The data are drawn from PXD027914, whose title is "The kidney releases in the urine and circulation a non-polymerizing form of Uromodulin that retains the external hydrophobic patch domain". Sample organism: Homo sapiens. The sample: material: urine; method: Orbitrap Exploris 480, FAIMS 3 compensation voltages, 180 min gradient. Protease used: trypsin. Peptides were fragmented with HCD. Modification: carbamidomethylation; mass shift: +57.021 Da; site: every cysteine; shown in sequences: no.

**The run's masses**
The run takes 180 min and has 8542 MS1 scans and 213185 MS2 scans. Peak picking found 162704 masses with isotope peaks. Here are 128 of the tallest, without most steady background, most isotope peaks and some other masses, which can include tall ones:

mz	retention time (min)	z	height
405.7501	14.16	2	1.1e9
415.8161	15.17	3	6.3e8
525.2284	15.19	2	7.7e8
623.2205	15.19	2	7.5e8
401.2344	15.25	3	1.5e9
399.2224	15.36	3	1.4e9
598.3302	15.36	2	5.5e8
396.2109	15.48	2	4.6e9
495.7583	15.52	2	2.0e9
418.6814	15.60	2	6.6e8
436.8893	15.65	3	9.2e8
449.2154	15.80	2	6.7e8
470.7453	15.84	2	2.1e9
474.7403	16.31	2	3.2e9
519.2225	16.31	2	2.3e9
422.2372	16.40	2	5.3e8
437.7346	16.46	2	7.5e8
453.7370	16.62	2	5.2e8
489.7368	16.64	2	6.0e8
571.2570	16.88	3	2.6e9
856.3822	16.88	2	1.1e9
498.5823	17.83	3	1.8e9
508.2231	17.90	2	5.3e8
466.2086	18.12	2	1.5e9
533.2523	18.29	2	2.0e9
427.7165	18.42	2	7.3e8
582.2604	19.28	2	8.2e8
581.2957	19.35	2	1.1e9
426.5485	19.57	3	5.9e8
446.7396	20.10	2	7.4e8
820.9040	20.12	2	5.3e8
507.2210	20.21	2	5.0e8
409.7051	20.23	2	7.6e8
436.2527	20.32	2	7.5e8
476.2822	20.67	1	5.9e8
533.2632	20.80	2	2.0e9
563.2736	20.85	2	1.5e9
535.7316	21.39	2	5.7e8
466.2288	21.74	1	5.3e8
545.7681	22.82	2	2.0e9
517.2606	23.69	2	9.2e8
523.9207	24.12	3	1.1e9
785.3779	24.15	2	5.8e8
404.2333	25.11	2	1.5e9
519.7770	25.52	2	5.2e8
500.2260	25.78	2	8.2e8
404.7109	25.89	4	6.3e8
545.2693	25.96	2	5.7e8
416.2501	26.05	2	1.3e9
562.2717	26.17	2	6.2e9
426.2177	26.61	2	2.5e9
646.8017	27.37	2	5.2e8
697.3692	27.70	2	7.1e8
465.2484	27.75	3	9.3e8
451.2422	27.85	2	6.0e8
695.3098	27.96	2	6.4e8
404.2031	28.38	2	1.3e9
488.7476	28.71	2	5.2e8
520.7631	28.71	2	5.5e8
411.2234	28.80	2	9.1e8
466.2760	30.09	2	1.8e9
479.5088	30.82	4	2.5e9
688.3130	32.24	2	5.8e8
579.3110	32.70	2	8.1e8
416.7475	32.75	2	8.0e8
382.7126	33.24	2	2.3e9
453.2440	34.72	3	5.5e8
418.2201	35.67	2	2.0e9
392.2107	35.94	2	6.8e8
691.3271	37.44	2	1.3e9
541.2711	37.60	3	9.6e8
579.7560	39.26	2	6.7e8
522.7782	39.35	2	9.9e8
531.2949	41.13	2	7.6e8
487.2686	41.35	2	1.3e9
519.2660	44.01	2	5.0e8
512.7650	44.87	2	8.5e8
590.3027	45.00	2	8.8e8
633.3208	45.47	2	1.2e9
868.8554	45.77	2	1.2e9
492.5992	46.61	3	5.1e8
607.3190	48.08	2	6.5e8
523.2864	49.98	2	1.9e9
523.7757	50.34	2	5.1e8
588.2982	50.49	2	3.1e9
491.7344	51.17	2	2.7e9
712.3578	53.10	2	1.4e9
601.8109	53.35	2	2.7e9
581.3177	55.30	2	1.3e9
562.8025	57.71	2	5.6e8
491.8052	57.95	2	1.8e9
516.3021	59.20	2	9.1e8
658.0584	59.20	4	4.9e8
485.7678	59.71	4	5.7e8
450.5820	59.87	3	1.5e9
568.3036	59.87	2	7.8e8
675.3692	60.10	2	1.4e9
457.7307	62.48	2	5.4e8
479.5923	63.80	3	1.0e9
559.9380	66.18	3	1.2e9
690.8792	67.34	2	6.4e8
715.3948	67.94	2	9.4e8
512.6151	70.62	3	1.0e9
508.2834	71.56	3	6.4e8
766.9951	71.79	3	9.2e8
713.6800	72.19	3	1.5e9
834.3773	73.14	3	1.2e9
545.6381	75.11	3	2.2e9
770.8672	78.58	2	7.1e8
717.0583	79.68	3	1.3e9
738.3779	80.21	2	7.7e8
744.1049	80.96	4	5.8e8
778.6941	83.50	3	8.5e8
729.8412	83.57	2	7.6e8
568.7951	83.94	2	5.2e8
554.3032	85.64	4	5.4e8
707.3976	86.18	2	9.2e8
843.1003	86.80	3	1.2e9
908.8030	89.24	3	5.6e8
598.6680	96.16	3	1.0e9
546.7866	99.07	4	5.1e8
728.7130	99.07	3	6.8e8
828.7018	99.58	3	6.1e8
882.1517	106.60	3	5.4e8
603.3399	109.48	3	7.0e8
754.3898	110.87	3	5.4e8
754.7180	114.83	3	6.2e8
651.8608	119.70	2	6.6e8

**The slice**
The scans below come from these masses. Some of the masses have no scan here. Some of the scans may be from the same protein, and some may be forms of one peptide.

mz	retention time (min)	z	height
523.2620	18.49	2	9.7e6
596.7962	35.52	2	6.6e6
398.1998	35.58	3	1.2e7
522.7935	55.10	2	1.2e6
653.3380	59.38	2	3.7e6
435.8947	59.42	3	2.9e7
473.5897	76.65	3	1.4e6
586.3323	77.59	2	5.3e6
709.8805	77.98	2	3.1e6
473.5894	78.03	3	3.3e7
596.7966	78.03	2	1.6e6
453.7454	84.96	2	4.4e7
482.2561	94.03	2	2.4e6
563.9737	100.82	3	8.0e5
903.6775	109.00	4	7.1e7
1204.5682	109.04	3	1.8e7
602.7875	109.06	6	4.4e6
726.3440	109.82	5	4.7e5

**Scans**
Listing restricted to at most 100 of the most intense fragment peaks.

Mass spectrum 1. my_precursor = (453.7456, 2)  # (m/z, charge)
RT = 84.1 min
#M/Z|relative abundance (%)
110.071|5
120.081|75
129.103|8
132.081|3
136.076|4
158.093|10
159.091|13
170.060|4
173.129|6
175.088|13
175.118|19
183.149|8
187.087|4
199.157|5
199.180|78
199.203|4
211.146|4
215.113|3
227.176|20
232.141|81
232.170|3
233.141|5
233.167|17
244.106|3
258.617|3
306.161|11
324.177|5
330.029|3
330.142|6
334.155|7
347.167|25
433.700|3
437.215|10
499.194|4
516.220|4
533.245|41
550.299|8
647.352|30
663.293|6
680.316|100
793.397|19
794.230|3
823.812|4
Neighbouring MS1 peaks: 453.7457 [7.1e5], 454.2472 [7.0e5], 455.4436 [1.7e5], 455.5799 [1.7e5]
Best candidate: LLFWDGR (99%)
From: Inter-alpha-trypsin inhibitor heavy chain H4 (ITIH4, Q14624)
Ions assigned:
ion	m/z
y1	175.118
y2	232.141
y3	347.167
y4	533.245
y5	680.316
y6	793.397
b2	227.176
y1-NH3	158.093
y2-NH3	215.113
y3-NH3	330.142
y4-NH3	516.220
y4-NH3++	258.617
y5-NH3	663.293
a2	199.180
internal-FW-CO	306.161
internal-FW	334.155
imm F	120.081
imm W	159.091

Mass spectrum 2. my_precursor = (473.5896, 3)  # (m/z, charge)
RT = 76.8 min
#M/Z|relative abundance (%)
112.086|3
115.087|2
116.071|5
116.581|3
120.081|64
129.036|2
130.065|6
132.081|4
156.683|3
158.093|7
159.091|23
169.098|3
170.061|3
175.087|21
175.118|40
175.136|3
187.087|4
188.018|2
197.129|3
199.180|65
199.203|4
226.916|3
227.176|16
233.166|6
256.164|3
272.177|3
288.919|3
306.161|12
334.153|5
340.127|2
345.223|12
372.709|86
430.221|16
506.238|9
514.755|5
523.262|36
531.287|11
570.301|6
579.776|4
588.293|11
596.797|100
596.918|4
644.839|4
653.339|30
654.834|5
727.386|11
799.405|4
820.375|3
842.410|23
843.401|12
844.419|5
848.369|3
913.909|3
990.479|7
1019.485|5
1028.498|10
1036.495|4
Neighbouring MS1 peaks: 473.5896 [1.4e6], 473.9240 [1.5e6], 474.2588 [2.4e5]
Best candidate: LLFWDGRGEGLR (99%)
From: Inter-alpha-trypsin inhibitor heavy chain H4 (ITIH4, Q14624)
Ions assigned:
ion	m/z
y1	175.118
y3	345.223
y5	531.287
y7++	372.709
y8++	430.221
y9++	523.262
y10++	596.797
y11++	653.339
b2	227.176
y1-NH3	158.093
y7-NH3	727.386
y8-NH3	842.410
y9-NH3	1028.498
y9-NH3++	514.755
y10-NH3++	588.293
a2	199.180
internal-FW-CO	306.161
internal-FW	334.153
imm R-NH3	112.086
imm F	120.081
imm W	159.091

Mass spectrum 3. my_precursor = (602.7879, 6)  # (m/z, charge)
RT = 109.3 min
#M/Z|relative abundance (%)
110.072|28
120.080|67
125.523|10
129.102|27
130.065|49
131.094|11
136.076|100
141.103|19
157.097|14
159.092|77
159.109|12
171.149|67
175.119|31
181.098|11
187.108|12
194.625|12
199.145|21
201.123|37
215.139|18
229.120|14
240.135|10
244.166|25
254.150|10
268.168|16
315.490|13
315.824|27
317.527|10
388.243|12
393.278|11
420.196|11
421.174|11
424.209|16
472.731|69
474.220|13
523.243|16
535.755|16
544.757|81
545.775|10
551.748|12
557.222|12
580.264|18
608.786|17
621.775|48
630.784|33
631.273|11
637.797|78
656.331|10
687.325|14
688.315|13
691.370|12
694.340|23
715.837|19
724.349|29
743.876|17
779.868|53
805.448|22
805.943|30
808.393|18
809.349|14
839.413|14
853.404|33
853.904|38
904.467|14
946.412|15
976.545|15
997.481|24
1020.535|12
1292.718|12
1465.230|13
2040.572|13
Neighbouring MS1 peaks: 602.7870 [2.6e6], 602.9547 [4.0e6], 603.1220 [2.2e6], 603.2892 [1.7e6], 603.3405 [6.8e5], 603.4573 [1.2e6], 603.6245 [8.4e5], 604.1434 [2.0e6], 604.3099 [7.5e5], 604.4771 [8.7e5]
Best candidate: DTDRFSSHVGGTLGQFYQEVLWGSPAASDDGRR (99%)
From: Inter-alpha-trypsin inhibitor heavy chain H4 (ITIH4, Q14624)
Ions assigned:
ion	m/z
y1	175.119
y3	388.243
y3++	194.625
y8++	424.209
y9++	472.731
y9+++	315.490
y11++	544.757
y12++	637.797
y13++	694.340
y14++	743.876
y15++	808.393
b7	809.349
b8	946.412
b9++	523.243
b10++	551.748
b11++	580.264
b12++	630.784
b13++	687.325
b14++	715.837
b15++	779.868
b16++	853.404
y11-H2O++	535.755
b12-H2O++	621.775
internal-VG-CO	129.102
internal-VG	157.097
internal-EV-CO	201.123
internal-TL	215.139
internal-EV	229.120
internal-PAA	240.135
internal-YQE	421.174
internal-PAASDD	557.222
imm H	110.072
imm F	120.080
imm Y	136.076
imm W	159.092
b16++ isotope	853.904

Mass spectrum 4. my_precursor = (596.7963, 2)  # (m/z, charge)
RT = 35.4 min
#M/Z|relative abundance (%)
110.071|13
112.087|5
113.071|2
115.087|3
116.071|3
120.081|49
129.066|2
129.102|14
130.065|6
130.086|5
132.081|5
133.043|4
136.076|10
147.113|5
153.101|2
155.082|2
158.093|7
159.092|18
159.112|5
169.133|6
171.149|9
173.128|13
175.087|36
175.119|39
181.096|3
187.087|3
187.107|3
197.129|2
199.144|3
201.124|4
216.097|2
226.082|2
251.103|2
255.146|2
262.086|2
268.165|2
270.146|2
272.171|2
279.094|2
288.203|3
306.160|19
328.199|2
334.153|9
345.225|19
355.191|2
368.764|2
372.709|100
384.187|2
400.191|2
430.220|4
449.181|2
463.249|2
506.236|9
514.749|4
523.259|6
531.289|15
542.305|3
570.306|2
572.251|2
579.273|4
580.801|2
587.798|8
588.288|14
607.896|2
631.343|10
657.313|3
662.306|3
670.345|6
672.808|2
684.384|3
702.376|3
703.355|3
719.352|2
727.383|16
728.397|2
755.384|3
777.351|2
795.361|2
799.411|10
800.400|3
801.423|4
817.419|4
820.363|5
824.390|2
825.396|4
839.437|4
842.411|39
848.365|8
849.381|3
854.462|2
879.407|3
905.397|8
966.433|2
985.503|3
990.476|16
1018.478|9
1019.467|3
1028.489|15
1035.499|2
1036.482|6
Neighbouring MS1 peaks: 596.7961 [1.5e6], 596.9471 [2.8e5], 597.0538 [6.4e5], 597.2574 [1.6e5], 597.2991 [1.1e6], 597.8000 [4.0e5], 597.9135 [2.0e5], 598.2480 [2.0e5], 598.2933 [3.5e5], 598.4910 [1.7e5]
Against scan 2, this peptide measures about 226.17 Da lighter. Shared peaks include scan 2's y1, y3, y5, y7++, y8++ and y9++.
Best candidate: FWDGRGEGLR (99%)
From: Inter-alpha-trypsin inhibitor heavy chain H4 (ITIH4, Q14624)
Ions assigned:
ion	m/z
y1	175.119
y2	288.203
y3	345.225
y5	531.289
y7++	372.709
y8++	430.220
y9++	523.259
b2	334.153
b3	449.181
b5	662.306
b7	848.365
b8	905.397
b9	1018.478
y1-NH3	158.093
y3-NH3	328.199
y7-NH3	727.383
y8-NH3	842.411
y9-NH3	1028.489
y9-NH3++	514.749
a2	306.160
a9	990.476
prec-H2O++	587.798
prec-NH3++	588.288
internal-GRGE	400.191
imm R-NH3	112.087
imm F	120.081
imm W	159.092

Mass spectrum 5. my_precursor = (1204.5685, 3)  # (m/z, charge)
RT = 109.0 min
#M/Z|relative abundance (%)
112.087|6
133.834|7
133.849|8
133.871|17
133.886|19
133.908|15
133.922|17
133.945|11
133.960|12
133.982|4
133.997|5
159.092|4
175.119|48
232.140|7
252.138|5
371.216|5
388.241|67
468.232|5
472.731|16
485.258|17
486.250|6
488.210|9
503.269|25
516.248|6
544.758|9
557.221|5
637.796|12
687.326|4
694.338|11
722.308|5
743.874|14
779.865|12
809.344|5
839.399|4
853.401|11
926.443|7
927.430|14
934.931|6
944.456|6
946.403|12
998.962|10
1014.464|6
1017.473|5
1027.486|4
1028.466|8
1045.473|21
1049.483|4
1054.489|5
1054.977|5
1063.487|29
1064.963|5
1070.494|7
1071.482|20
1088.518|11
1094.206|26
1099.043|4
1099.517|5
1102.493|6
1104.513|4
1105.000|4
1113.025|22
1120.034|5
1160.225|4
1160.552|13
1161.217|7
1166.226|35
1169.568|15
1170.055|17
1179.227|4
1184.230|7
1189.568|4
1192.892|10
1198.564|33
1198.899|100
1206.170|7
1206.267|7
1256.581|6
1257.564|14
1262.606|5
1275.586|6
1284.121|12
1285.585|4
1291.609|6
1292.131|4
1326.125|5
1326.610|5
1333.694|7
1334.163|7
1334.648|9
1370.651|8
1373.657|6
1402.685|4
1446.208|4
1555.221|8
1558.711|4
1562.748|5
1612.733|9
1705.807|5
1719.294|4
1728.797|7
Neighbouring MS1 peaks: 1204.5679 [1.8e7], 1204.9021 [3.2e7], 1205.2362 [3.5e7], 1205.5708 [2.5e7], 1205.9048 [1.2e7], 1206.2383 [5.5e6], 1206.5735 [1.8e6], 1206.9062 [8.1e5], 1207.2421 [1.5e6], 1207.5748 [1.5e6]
Same neutral mass as scan 3, in a different charge state and at about the same time. Shared peaks include that scan's b16++, y1, y3, y9++, y11++, y12++, y13++ and y14++.
Best candidate: DTDRFSSHVGGTLGQFYQEVLWGSPAASDDGRR (99%)
From: Inter-alpha-trypsin inhibitor heavy chain H4 (ITIH4, Q14624)
Ions assigned:
ion	m/z
y1	175.119
y3	388.241
y4	503.269
y4++	252.138
y9	944.456
y9++	472.731
y10++	516.248
y11	1088.518
y11++	544.758
y12++	637.796
y13++	694.338
y14++	743.874
y18++	1027.486
y20++	1120.034
y24++	1284.121
y29++	1562.748
y30+++	1094.206
y32+++	1166.226
b4	488.210
b6	722.308
b7	809.344
b8	946.403
b9	1045.473
b10	1102.493
b13	1373.657
b13++	687.326
b15	1558.711
b15++	779.865
b16	1705.807
b16++	853.401
b17++	934.931
b18++	998.962
b19++	1063.487
b20++	1113.025
b21++	1169.568
b22++	1262.606
b29++	1555.221
b30++	1612.733
b32++	1719.294
y3-NH3	371.216
y4-H2O	485.258
y9-H2O	926.443
y9-NH3	927.430
y10-NH3	1014.464
y11-H2O	1070.494
y11-NH3	1071.482
y12-H2O	1256.581
y12-NH3	1257.564
y13-NH3	1370.651
b19-H2O++	1054.489
b19-NH3++	1054.977
b20-NH3++	1104.513
b21-H2O++	1160.552
b24-NH3++	1326.125
a9	1017.473
prec-H2O+++	1198.564
prec-NH3+++	1198.899
internal-PAASDD	557.221
imm R-NH3	112.087
imm W	159.092

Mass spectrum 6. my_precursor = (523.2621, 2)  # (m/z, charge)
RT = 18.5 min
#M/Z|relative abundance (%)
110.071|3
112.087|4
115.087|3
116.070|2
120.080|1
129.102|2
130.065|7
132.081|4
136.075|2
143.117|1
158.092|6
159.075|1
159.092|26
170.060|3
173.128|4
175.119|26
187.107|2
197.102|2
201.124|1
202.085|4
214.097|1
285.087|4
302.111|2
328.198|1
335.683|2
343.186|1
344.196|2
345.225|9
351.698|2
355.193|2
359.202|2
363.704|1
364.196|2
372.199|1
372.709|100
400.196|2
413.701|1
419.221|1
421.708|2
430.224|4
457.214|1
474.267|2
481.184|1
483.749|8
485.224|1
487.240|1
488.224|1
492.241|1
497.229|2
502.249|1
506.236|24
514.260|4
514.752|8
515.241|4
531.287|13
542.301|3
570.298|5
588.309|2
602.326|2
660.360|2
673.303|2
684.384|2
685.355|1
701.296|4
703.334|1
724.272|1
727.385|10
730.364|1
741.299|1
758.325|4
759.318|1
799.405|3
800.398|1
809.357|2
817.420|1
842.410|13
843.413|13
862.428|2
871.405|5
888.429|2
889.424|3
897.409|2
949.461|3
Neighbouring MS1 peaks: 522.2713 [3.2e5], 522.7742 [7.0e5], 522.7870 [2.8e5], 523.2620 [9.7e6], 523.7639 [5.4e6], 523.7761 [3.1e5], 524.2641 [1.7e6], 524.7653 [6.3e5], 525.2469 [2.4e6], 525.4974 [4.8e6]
Compared with scan 4, this peptide measures about 147.07 Da lighter. Shared peaks include scan 4's y1, y3, y5, y7++ and y8++. Moved by the same mass: scan 4's b3 to 302.111 (b2 here), b5 to 515.241 (b4 here), b7 to 701.296 (b6 here), b8 to 758.325 (b7 here), b9 to 871.405 (b8 here).
Best candidate: WDGRGEGLR (99%)
From: Inter-alpha-trypsin inhibitor heavy chain H4 (ITIH4, Q14624)
Ions assigned:
ion	m/z
y1	175.119
y3	345.225
y4	474.267
y5	531.287
y6++	344.196
y7++	372.709
y8++	430.224
b2	302.111
b4	515.241
b6	701.296
b7	758.325
b8	871.405
y1-NH3	158.092
y3-NH3	328.198
y6-NH3++	335.683
y7-NH3	727.385
y7-H2O++	363.704
y7-NH3++	364.196
y8-NH3	842.410
y8-NH3++	421.708
b4-H2O	497.229
b7-NH3	741.299
a4	487.240
a6	673.303
a8	843.413
prec-H2O++	514.260
prec-NH3++	514.752
internal-GRGE	400.196
imm R-NH3	112.087
imm W	159.092

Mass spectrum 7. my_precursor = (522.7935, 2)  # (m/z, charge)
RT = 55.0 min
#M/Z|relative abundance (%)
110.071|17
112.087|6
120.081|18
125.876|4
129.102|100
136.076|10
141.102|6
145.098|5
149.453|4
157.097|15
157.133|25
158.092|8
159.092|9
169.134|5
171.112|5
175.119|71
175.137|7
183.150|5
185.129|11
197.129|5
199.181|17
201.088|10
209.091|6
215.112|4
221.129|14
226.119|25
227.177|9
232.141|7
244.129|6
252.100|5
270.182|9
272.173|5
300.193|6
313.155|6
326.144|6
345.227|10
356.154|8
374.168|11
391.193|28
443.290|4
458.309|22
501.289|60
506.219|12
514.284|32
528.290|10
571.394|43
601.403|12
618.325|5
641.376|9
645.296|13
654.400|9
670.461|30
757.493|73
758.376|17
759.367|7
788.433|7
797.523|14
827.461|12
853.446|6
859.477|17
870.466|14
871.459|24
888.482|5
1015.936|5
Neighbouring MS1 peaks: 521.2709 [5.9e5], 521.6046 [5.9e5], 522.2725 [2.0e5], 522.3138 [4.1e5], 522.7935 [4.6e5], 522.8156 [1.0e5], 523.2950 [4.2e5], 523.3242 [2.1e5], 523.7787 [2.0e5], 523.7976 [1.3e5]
Best candidate: (carb)-LLLRDTDR (90%)
From: Inter-alpha-trypsin inhibitor heavy chain H4 (ITIH4, Q14624)
Ions assigned:
ion	m/z
y1	175.119
y3	391.193
y4	506.219
y7	888.482
b1	157.097
b2	270.182
b5	654.400
b7	870.466
y1-NH3	158.092
y3-NH3	374.168
y5-NH3	645.296
y6-NH3	758.376
y7-NH3	871.459
b7-NH3	853.446
a1	129.102
prec-NH3++	514.284
imm R-NH3	112.087

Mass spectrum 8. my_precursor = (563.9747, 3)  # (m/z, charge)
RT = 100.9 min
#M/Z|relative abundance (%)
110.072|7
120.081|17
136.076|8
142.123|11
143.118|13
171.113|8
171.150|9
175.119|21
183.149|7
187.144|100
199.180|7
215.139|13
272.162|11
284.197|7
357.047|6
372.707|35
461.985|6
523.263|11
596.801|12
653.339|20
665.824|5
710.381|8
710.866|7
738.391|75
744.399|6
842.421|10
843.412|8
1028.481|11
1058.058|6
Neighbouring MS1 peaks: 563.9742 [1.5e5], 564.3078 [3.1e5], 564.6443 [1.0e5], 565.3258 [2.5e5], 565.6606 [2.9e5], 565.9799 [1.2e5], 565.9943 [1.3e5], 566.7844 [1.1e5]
Against scan 2, the neutral mass is about 271.16 Da heavier. Recurring here: scan 2's y1, y7++, y9++, y10++ and y11++.
Best candidate: TIGLLFWDGRGEGLR (99%)
From: Inter-alpha-trypsin inhibitor heavy chain H4 (ITIH4, Q14624)
Ions assigned:
ion	m/z
y1	175.119
y7++	372.707
y9++	523.263
y10++	596.801
y11++	653.339
y13++	738.391
b2	215.139
b3	272.162
y8-NH3	842.421
a2	187.144
internal-IG-CO	143.118
internal-IG	171.113
internal-IGL	284.197
imm F	120.081

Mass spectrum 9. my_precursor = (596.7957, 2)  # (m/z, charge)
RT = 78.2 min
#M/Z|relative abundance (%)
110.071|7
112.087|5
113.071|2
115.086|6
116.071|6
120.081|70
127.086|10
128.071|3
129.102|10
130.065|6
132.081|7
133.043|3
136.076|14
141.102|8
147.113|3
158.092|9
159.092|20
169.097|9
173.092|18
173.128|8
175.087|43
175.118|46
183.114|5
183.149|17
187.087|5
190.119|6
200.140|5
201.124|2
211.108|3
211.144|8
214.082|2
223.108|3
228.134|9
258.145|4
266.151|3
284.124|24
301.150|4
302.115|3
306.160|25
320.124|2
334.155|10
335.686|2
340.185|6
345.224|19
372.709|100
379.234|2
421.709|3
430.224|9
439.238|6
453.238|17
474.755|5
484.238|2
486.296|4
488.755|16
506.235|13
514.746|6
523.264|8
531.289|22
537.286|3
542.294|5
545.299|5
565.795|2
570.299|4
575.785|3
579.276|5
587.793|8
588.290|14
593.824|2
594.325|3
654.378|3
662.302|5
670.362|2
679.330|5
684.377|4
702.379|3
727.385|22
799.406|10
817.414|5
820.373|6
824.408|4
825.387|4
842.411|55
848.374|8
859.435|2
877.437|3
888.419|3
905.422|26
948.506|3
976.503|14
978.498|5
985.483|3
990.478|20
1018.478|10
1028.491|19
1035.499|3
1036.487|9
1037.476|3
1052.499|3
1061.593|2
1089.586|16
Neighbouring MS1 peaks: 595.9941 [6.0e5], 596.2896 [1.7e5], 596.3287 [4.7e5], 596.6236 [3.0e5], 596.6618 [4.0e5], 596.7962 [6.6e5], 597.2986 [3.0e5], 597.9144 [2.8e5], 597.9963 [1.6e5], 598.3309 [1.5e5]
Same precursor as scan 4, but 43 min later. The peaks in common include scan 4's b7, b9, y1, y3, y5, y7++, y8++ and y9++.
Best candidate: FWDGRGEGLR (99%)
From: Inter-alpha-trypsin inhibitor heavy chain H4 (ITIH4, Q14624)
Ions assigned:
ion	m/z
y1	175.118
y3	345.224
y5	531.289
y5++	266.151
y7++	372.709
y8	859.435
y8++	430.224
y9++	523.264
b2	334.155
b5	662.302
b7	848.374
b9	1018.478
y1-NH3	158.092
y6-NH3	670.362
y6-NH3++	335.686
y7-NH3	727.385
y8-NH3	842.411
y8-NH3++	421.709
y9-NH3	1028.491
y9-NH3++	514.746
a2	306.160
a7	820.373
a9	990.478
prec-H2O++	587.793
prec-NH3++	588.290
internal-WD	302.115
imm R-NH3	112.087
imm F	120.081
imm W	159.092

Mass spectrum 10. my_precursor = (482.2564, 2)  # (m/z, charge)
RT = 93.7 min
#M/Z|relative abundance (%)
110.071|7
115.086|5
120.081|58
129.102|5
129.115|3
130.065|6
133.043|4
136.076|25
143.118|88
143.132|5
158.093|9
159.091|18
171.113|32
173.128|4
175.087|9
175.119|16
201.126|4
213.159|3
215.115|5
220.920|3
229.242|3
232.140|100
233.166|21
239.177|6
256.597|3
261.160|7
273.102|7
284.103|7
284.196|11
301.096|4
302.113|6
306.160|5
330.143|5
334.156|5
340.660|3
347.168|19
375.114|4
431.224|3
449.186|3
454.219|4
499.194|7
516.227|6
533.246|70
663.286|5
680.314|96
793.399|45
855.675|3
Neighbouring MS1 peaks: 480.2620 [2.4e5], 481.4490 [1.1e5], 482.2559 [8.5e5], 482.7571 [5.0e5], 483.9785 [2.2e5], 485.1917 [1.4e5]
Compared with scan 1, this peptide measures about 57.02 Da heavier. The peaks in common include scan 1's y1, y2, y3, y4, y5 and y6. Shifted by that mass: that scan's b2 to 284.196 (b3 here).
Best candidate: GLLFWDGR (99%)
From: Inter-alpha-trypsin inhibitor heavy chain H4 (ITIH4, Q14624)
Ions assigned:
ion	m/z
y1	175.119
y2	232.140
y3	347.168
y4	533.246
y5	680.314
y5++	340.660
y6	793.399
b2	171.113
b3	284.196
y1-NH3	158.093
y2-NH3	215.115
y3-NH3	330.143
y5-NH3	663.286
a2	143.118
internal-LF-CO	233.166
internal-LF	261.160
internal-WD	302.113
internal-FW-CO	306.160
internal-FW	334.156
imm F	120.081
imm R	129.115
imm W	159.091

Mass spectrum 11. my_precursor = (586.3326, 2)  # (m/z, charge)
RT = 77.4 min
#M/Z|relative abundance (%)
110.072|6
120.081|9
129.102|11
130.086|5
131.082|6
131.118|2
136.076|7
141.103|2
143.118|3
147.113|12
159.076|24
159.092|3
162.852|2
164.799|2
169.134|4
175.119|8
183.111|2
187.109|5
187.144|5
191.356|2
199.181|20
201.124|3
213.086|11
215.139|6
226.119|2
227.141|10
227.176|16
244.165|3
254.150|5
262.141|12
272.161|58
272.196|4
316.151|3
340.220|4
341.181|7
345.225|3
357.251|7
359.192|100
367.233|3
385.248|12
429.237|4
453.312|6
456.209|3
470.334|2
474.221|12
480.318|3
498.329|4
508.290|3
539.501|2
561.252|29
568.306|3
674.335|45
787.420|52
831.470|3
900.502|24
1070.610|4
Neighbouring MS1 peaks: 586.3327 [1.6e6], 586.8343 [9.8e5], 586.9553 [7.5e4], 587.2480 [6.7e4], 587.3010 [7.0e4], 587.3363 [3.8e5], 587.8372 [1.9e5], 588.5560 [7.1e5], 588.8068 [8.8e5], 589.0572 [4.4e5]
Best candidate: TGLLLLSDPDK (99%)
From: Inter-alpha-trypsin inhibitor heavy chain H4 (ITIH4, Q14624)
Ions assigned:
ion	m/z
y1	147.113
y2	262.141
y3	359.192
y4	474.221
y5	561.252
y6	674.335
y7	787.420
y8	900.502
y10	1070.610
b2	159.076
b3	272.161
b4	385.248
b5	498.329
y1-H2O	129.102
y1-NH3	130.086
y3-H2O	341.181
y4-H2O	456.209
b3-H2O	254.150
b4-H2O	367.233
b5-H2O	480.318
a2	131.082
a3	244.165
a4	357.251
a5	470.334
internal-LS-H2O	183.111
internal-LL-CO	199.181
internal-LS	201.124
internal-DP	213.086
internal-LL	227.176
internal-LSD	316.151
internal-LLSD	429.237

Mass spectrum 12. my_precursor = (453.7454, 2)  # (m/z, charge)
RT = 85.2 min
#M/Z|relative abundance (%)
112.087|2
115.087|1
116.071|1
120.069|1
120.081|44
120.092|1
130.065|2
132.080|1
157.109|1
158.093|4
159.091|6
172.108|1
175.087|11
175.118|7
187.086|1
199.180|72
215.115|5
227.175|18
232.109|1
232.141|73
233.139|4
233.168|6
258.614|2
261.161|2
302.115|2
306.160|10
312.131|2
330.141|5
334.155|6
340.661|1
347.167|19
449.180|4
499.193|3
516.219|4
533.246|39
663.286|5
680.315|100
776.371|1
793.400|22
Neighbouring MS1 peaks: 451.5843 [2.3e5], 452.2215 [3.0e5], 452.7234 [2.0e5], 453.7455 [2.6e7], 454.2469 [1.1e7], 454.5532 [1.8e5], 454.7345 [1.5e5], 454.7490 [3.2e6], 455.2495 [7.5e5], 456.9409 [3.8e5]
Same precursor as scan 1. The peaks in common include that scan's b2, y1, y2, y3, y4, y5 and y6.
Best candidate: LLFWDGR (99%)
From: Inter-alpha-trypsin inhibitor heavy chain H4 (ITIH4, Q14624)
Ions assigned:
ion	m/z
y1	175.118
y2	232.141
y3	347.167
y4	533.246
y5	680.315
y5++	340.661
y6	793.400
b2	227.175
y1-H2O	157.109
y1-NH3	158.093
y2-NH3	215.115
y3-NH3	330.141
y4-NH3	516.219
y4-NH3++	258.614
y5-NH3	663.286
y6-NH3	776.371
a2	199.180
internal-LF	261.161
internal-WD	302.115
internal-FW-CO	306.160
internal-FW	334.155
internal-FWD	449.180
imm R-NH3	112.087
imm F	120.081
imm W	159.091

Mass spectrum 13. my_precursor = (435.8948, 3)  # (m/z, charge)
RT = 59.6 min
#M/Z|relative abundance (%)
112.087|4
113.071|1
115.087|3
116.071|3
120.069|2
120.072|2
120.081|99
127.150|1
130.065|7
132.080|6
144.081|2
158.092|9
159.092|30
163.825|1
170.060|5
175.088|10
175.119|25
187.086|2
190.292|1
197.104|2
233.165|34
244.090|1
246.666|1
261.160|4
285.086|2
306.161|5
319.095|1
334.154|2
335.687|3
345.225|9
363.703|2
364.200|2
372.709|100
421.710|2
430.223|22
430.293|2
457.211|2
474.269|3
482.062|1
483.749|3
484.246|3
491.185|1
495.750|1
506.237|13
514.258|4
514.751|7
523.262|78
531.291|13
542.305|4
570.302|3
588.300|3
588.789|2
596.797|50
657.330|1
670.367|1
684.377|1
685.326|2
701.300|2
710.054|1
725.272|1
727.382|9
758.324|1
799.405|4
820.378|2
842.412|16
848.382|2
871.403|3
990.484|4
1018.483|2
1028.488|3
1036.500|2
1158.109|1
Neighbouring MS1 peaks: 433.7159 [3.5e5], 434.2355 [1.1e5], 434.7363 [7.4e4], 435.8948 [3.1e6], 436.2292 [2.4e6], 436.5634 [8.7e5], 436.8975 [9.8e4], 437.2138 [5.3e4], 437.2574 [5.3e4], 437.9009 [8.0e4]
Relative to scan 2, this peptide measures about 113.08 Da lighter. Recurring here: that scan's y1, y3, y5, y7++, y8++, y9++ and y10++.
Best candidate: LFWDGRGEGLR (99%)
From: Inter-alpha-trypsin inhibitor heavy chain H4 (ITIH4, Q14624)
Ions assigned:
ion	m/z
y1	175.119
y3	345.225
y4	474.269
y5	531.291
y7++	372.709
y8++	430.223
y9++	523.262
y10++	596.797
b2	261.160
b9	1018.483
y1-NH3	158.092
y5-NH3	514.258
y6-NH3	670.367
y6-NH3++	335.687
y7-NH3	727.382
y7-H2O++	363.703
y7-NH3++	364.200
y8-NH3	842.412
y8-NH3++	421.710
y9-NH3	1028.488
y9-NH3++	514.751
a2	233.165
a9	990.484
internal-FW-CO	306.161
internal-FW	334.154
imm R-NH3	112.087
imm F	120.081
imm W	159.092

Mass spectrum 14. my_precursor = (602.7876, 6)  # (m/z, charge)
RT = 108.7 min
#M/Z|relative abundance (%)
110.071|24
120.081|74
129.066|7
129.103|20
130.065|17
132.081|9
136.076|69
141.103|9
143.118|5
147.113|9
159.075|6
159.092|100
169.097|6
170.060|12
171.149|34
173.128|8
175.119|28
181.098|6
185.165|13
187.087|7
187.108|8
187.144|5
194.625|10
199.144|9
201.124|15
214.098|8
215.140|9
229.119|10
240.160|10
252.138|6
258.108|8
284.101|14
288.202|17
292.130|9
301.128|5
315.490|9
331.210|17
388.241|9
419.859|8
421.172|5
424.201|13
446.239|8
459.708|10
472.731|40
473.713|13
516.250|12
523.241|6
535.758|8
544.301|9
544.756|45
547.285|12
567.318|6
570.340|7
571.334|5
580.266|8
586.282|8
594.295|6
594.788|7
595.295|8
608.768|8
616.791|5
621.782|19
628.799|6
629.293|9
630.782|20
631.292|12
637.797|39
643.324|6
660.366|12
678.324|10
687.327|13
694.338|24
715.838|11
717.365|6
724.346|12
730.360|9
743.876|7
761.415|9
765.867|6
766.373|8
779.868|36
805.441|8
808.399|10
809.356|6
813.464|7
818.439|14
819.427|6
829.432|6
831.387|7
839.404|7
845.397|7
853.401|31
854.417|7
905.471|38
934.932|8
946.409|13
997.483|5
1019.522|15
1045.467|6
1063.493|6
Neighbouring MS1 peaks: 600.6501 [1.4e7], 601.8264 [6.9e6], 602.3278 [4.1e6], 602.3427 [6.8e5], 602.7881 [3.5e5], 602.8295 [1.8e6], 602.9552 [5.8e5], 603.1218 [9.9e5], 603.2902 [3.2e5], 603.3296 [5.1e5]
Same neutral mass as scan 5, at another charge and at about the same time. Shared peaks include scan 5's y3, y4++, y9++, y10++, y11++, y12++, y13++ and y14++.
Best candidate: DTDRFSSHVGGTLGQFYQEVLWGSPAASDDGRR (99%)
From: Inter-alpha-trypsin inhibitor heavy chain H4 (ITIH4, Q14624)
Ions assigned:
ion	m/z
y1	175.119
y3	388.241
y3++	194.625
y4++	252.138
y8++	424.201
y9++	472.731
y9+++	315.490
y10++	516.250
y11++	544.756
y12++	637.797
y13++	694.338
y14++	743.876
y15++	808.399
b7	809.356
b8	946.409
b8++	473.713
b9	1045.467
b9++	523.241
b11++	580.266
b12++	630.782
b13++	687.327
b14++	715.838
b15++	779.868
b16++	853.401
b17++	934.932
b19++	1063.493
y11-H2O++	535.758
y12-H2O++	628.799
y12-NH3++	629.293
b12-H2O++	621.782
b13-H2O++	678.324
internal-PA-CO	141.103
internal-GT	159.075
internal-PA	169.097
internal-TL-CO	187.144
internal-EV-CO	201.124
internal-TL	215.140
internal-EV	229.119
internal-QE	258.108
internal-YQ	292.130
internal-YQE	421.172
internal-LGQF	446.239
imm H	110.071
imm F	120.081
imm Y	136.076
imm W	159.092

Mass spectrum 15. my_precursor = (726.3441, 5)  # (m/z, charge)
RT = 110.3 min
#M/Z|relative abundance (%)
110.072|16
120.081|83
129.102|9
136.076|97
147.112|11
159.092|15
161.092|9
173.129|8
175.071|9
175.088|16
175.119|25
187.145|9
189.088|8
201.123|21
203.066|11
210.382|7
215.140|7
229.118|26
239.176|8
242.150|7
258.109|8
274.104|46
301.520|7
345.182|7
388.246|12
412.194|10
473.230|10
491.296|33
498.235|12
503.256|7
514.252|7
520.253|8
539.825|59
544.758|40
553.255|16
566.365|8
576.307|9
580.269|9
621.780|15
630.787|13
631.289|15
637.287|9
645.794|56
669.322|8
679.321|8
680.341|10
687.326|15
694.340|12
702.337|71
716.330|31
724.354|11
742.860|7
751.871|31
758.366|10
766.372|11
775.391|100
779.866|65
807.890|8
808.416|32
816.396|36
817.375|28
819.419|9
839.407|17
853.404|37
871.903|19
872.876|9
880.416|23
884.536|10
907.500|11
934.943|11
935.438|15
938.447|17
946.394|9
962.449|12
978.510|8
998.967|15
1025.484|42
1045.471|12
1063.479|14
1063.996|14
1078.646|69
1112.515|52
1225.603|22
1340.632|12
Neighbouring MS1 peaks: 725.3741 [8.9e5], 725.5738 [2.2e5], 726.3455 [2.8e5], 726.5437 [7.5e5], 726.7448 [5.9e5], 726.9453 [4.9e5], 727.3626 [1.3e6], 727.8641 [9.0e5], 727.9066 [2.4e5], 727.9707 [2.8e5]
Best candidate: DTDRFSSHVGGTLGQFYQEVLW(ox)GSPAASDDGRR (40%)
From: Inter-alpha-trypsin inhibitor heavy chain H4 (ITIH4, Q14624), if the peptide is right
Ions assigned:
ion	m/z
y1	175.119
y3	388.246
y11++	544.758
y12++	645.794
y13++	702.337
y14++	751.871
y15++	816.396
y16++	880.416
b8	946.394
b9	1045.471
b11++	580.269
b12++	630.787
b13++	687.326
b15++	779.866
b15+++	520.253
b16++	853.404
b17++	934.943
b18++	998.967
b19++	1063.479
y7-H2O	758.366
y12-NH3++	637.287
y14-H2O++	742.860
y15-NH3++	807.890
y16-NH3++	871.903
b12-H2O++	621.780
a2	189.088
internal-SS	175.071
internal-TL-CO	187.145
internal-EV-CO	201.123
internal-SD	203.066
internal-TL	215.140
internal-EV	229.118
internal-QE	258.109
internal-ASD	274.104
imm H	110.072
imm F	120.081
imm Y	136.076
imm W	159.092
b12++ isotope	631.289
b17++ isotope	935.438

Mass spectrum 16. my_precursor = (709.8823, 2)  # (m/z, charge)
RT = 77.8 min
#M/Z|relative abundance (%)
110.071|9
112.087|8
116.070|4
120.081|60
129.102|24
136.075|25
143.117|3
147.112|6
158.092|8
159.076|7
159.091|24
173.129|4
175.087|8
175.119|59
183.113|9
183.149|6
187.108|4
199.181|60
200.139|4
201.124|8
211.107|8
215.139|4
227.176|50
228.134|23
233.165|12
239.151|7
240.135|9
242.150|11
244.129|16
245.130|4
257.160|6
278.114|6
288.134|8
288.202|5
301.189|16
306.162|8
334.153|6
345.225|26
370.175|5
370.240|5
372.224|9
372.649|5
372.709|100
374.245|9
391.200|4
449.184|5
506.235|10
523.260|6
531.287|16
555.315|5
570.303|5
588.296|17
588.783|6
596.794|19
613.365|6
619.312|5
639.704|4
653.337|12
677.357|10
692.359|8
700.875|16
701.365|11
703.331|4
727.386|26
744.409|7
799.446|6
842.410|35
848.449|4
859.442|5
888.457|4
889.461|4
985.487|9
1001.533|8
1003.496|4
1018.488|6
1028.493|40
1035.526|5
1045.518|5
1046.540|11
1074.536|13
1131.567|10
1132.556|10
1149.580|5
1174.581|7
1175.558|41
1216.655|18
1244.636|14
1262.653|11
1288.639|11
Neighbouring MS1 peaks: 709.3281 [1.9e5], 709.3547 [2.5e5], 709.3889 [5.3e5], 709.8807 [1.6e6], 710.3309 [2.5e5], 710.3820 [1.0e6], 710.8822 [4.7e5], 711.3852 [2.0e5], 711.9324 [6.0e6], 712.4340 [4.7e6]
Same neutral mass as scan 2, at another charge. Recurring here: that scan's b2, y1, y3, y5, y7++, y9++, y10++ and y11++.
Best candidate: LLFWDGRGEGLR (99%)
From: Inter-alpha-trypsin inhibitor heavy chain H4 (ITIH4, Q14624)
Ions assigned:
ion	m/z
y1	175.119
y2	288.202
y3	345.225
y5	531.287
y7	744.409
y7++	372.709
y8	859.442
y9	1045.518
y9++	523.260
y10++	596.794
y11++	653.337
b2	227.176
b3	374.245
b9	1074.536
b10	1131.567
b11	1244.636
y1-NH3	158.092
y7-NH3	727.386
y8-NH3	842.410
y9-NH3	1028.493
y10-H2O	1174.581
y10-NH3	1175.558
y11-NH3	1288.639
a2	199.181
a9	1046.540
prec-H2O++	700.875
prec-NH3++	701.365
internal-FW-CO	306.162
internal-FW	334.153
internal-FWD	449.184
imm R-NH3	112.087
imm F	120.081
imm W	159.091

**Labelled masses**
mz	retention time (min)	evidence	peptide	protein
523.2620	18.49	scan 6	WDGRGEGLR	ITIH4
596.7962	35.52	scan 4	FWDGRGEGLR	ITIH4
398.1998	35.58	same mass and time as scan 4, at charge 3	FWDGRGEGLR	ITIH4
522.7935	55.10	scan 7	(carb)-LLLRDTDR	ITIH4
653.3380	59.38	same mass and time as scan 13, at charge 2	LFWDGRGEGLR	ITIH4
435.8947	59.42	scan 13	LFWDGRGEGLR	ITIH4
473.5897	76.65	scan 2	LLFWDGRGEGLR	ITIH4
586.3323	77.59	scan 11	TGLLLLSDPDK	ITIH4
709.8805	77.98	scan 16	LLFWDGRGEGLR	ITIH4
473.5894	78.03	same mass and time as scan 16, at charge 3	LLFWDGRGEGLR	ITIH4
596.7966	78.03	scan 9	FWDGRGEGLR	ITIH4
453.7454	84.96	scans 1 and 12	LLFWDGR	ITIH4
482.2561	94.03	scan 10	GLLFWDGR	ITIH4
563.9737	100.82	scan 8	TIGLLFWDGRGEGLR	ITIH4
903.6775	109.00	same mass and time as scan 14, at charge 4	DTDRFSSHVGGTLGQFYQEVLWGSPAASDDGRR	ITIH4
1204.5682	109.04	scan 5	DTDRFSSHVGGTLGQFYQEVLWGSPAASDDGRR	ITIH4
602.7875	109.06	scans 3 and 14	DTDRFSSHVGGTLGQFYQEVLWGSPAASDDGRR	ITIH4
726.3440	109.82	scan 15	DTDRFSSHVGGTLGQFYQEVLW(ox)GSPAASDDGRR (only a guess)	ITIH4, if the peptide is right

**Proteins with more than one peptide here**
- Scans 1, 2, 3, 4, 5, 6, 7, 8, 9, 10, 11, 12, 13, 14 and 16: 10 peptides of Inter-alpha-trypsin inhibitor heavy chain H4 (ITIH4, Q14624). These scans cover residues 832-842 and 844-895 of its 930 residues. Scan 15 may belong here too.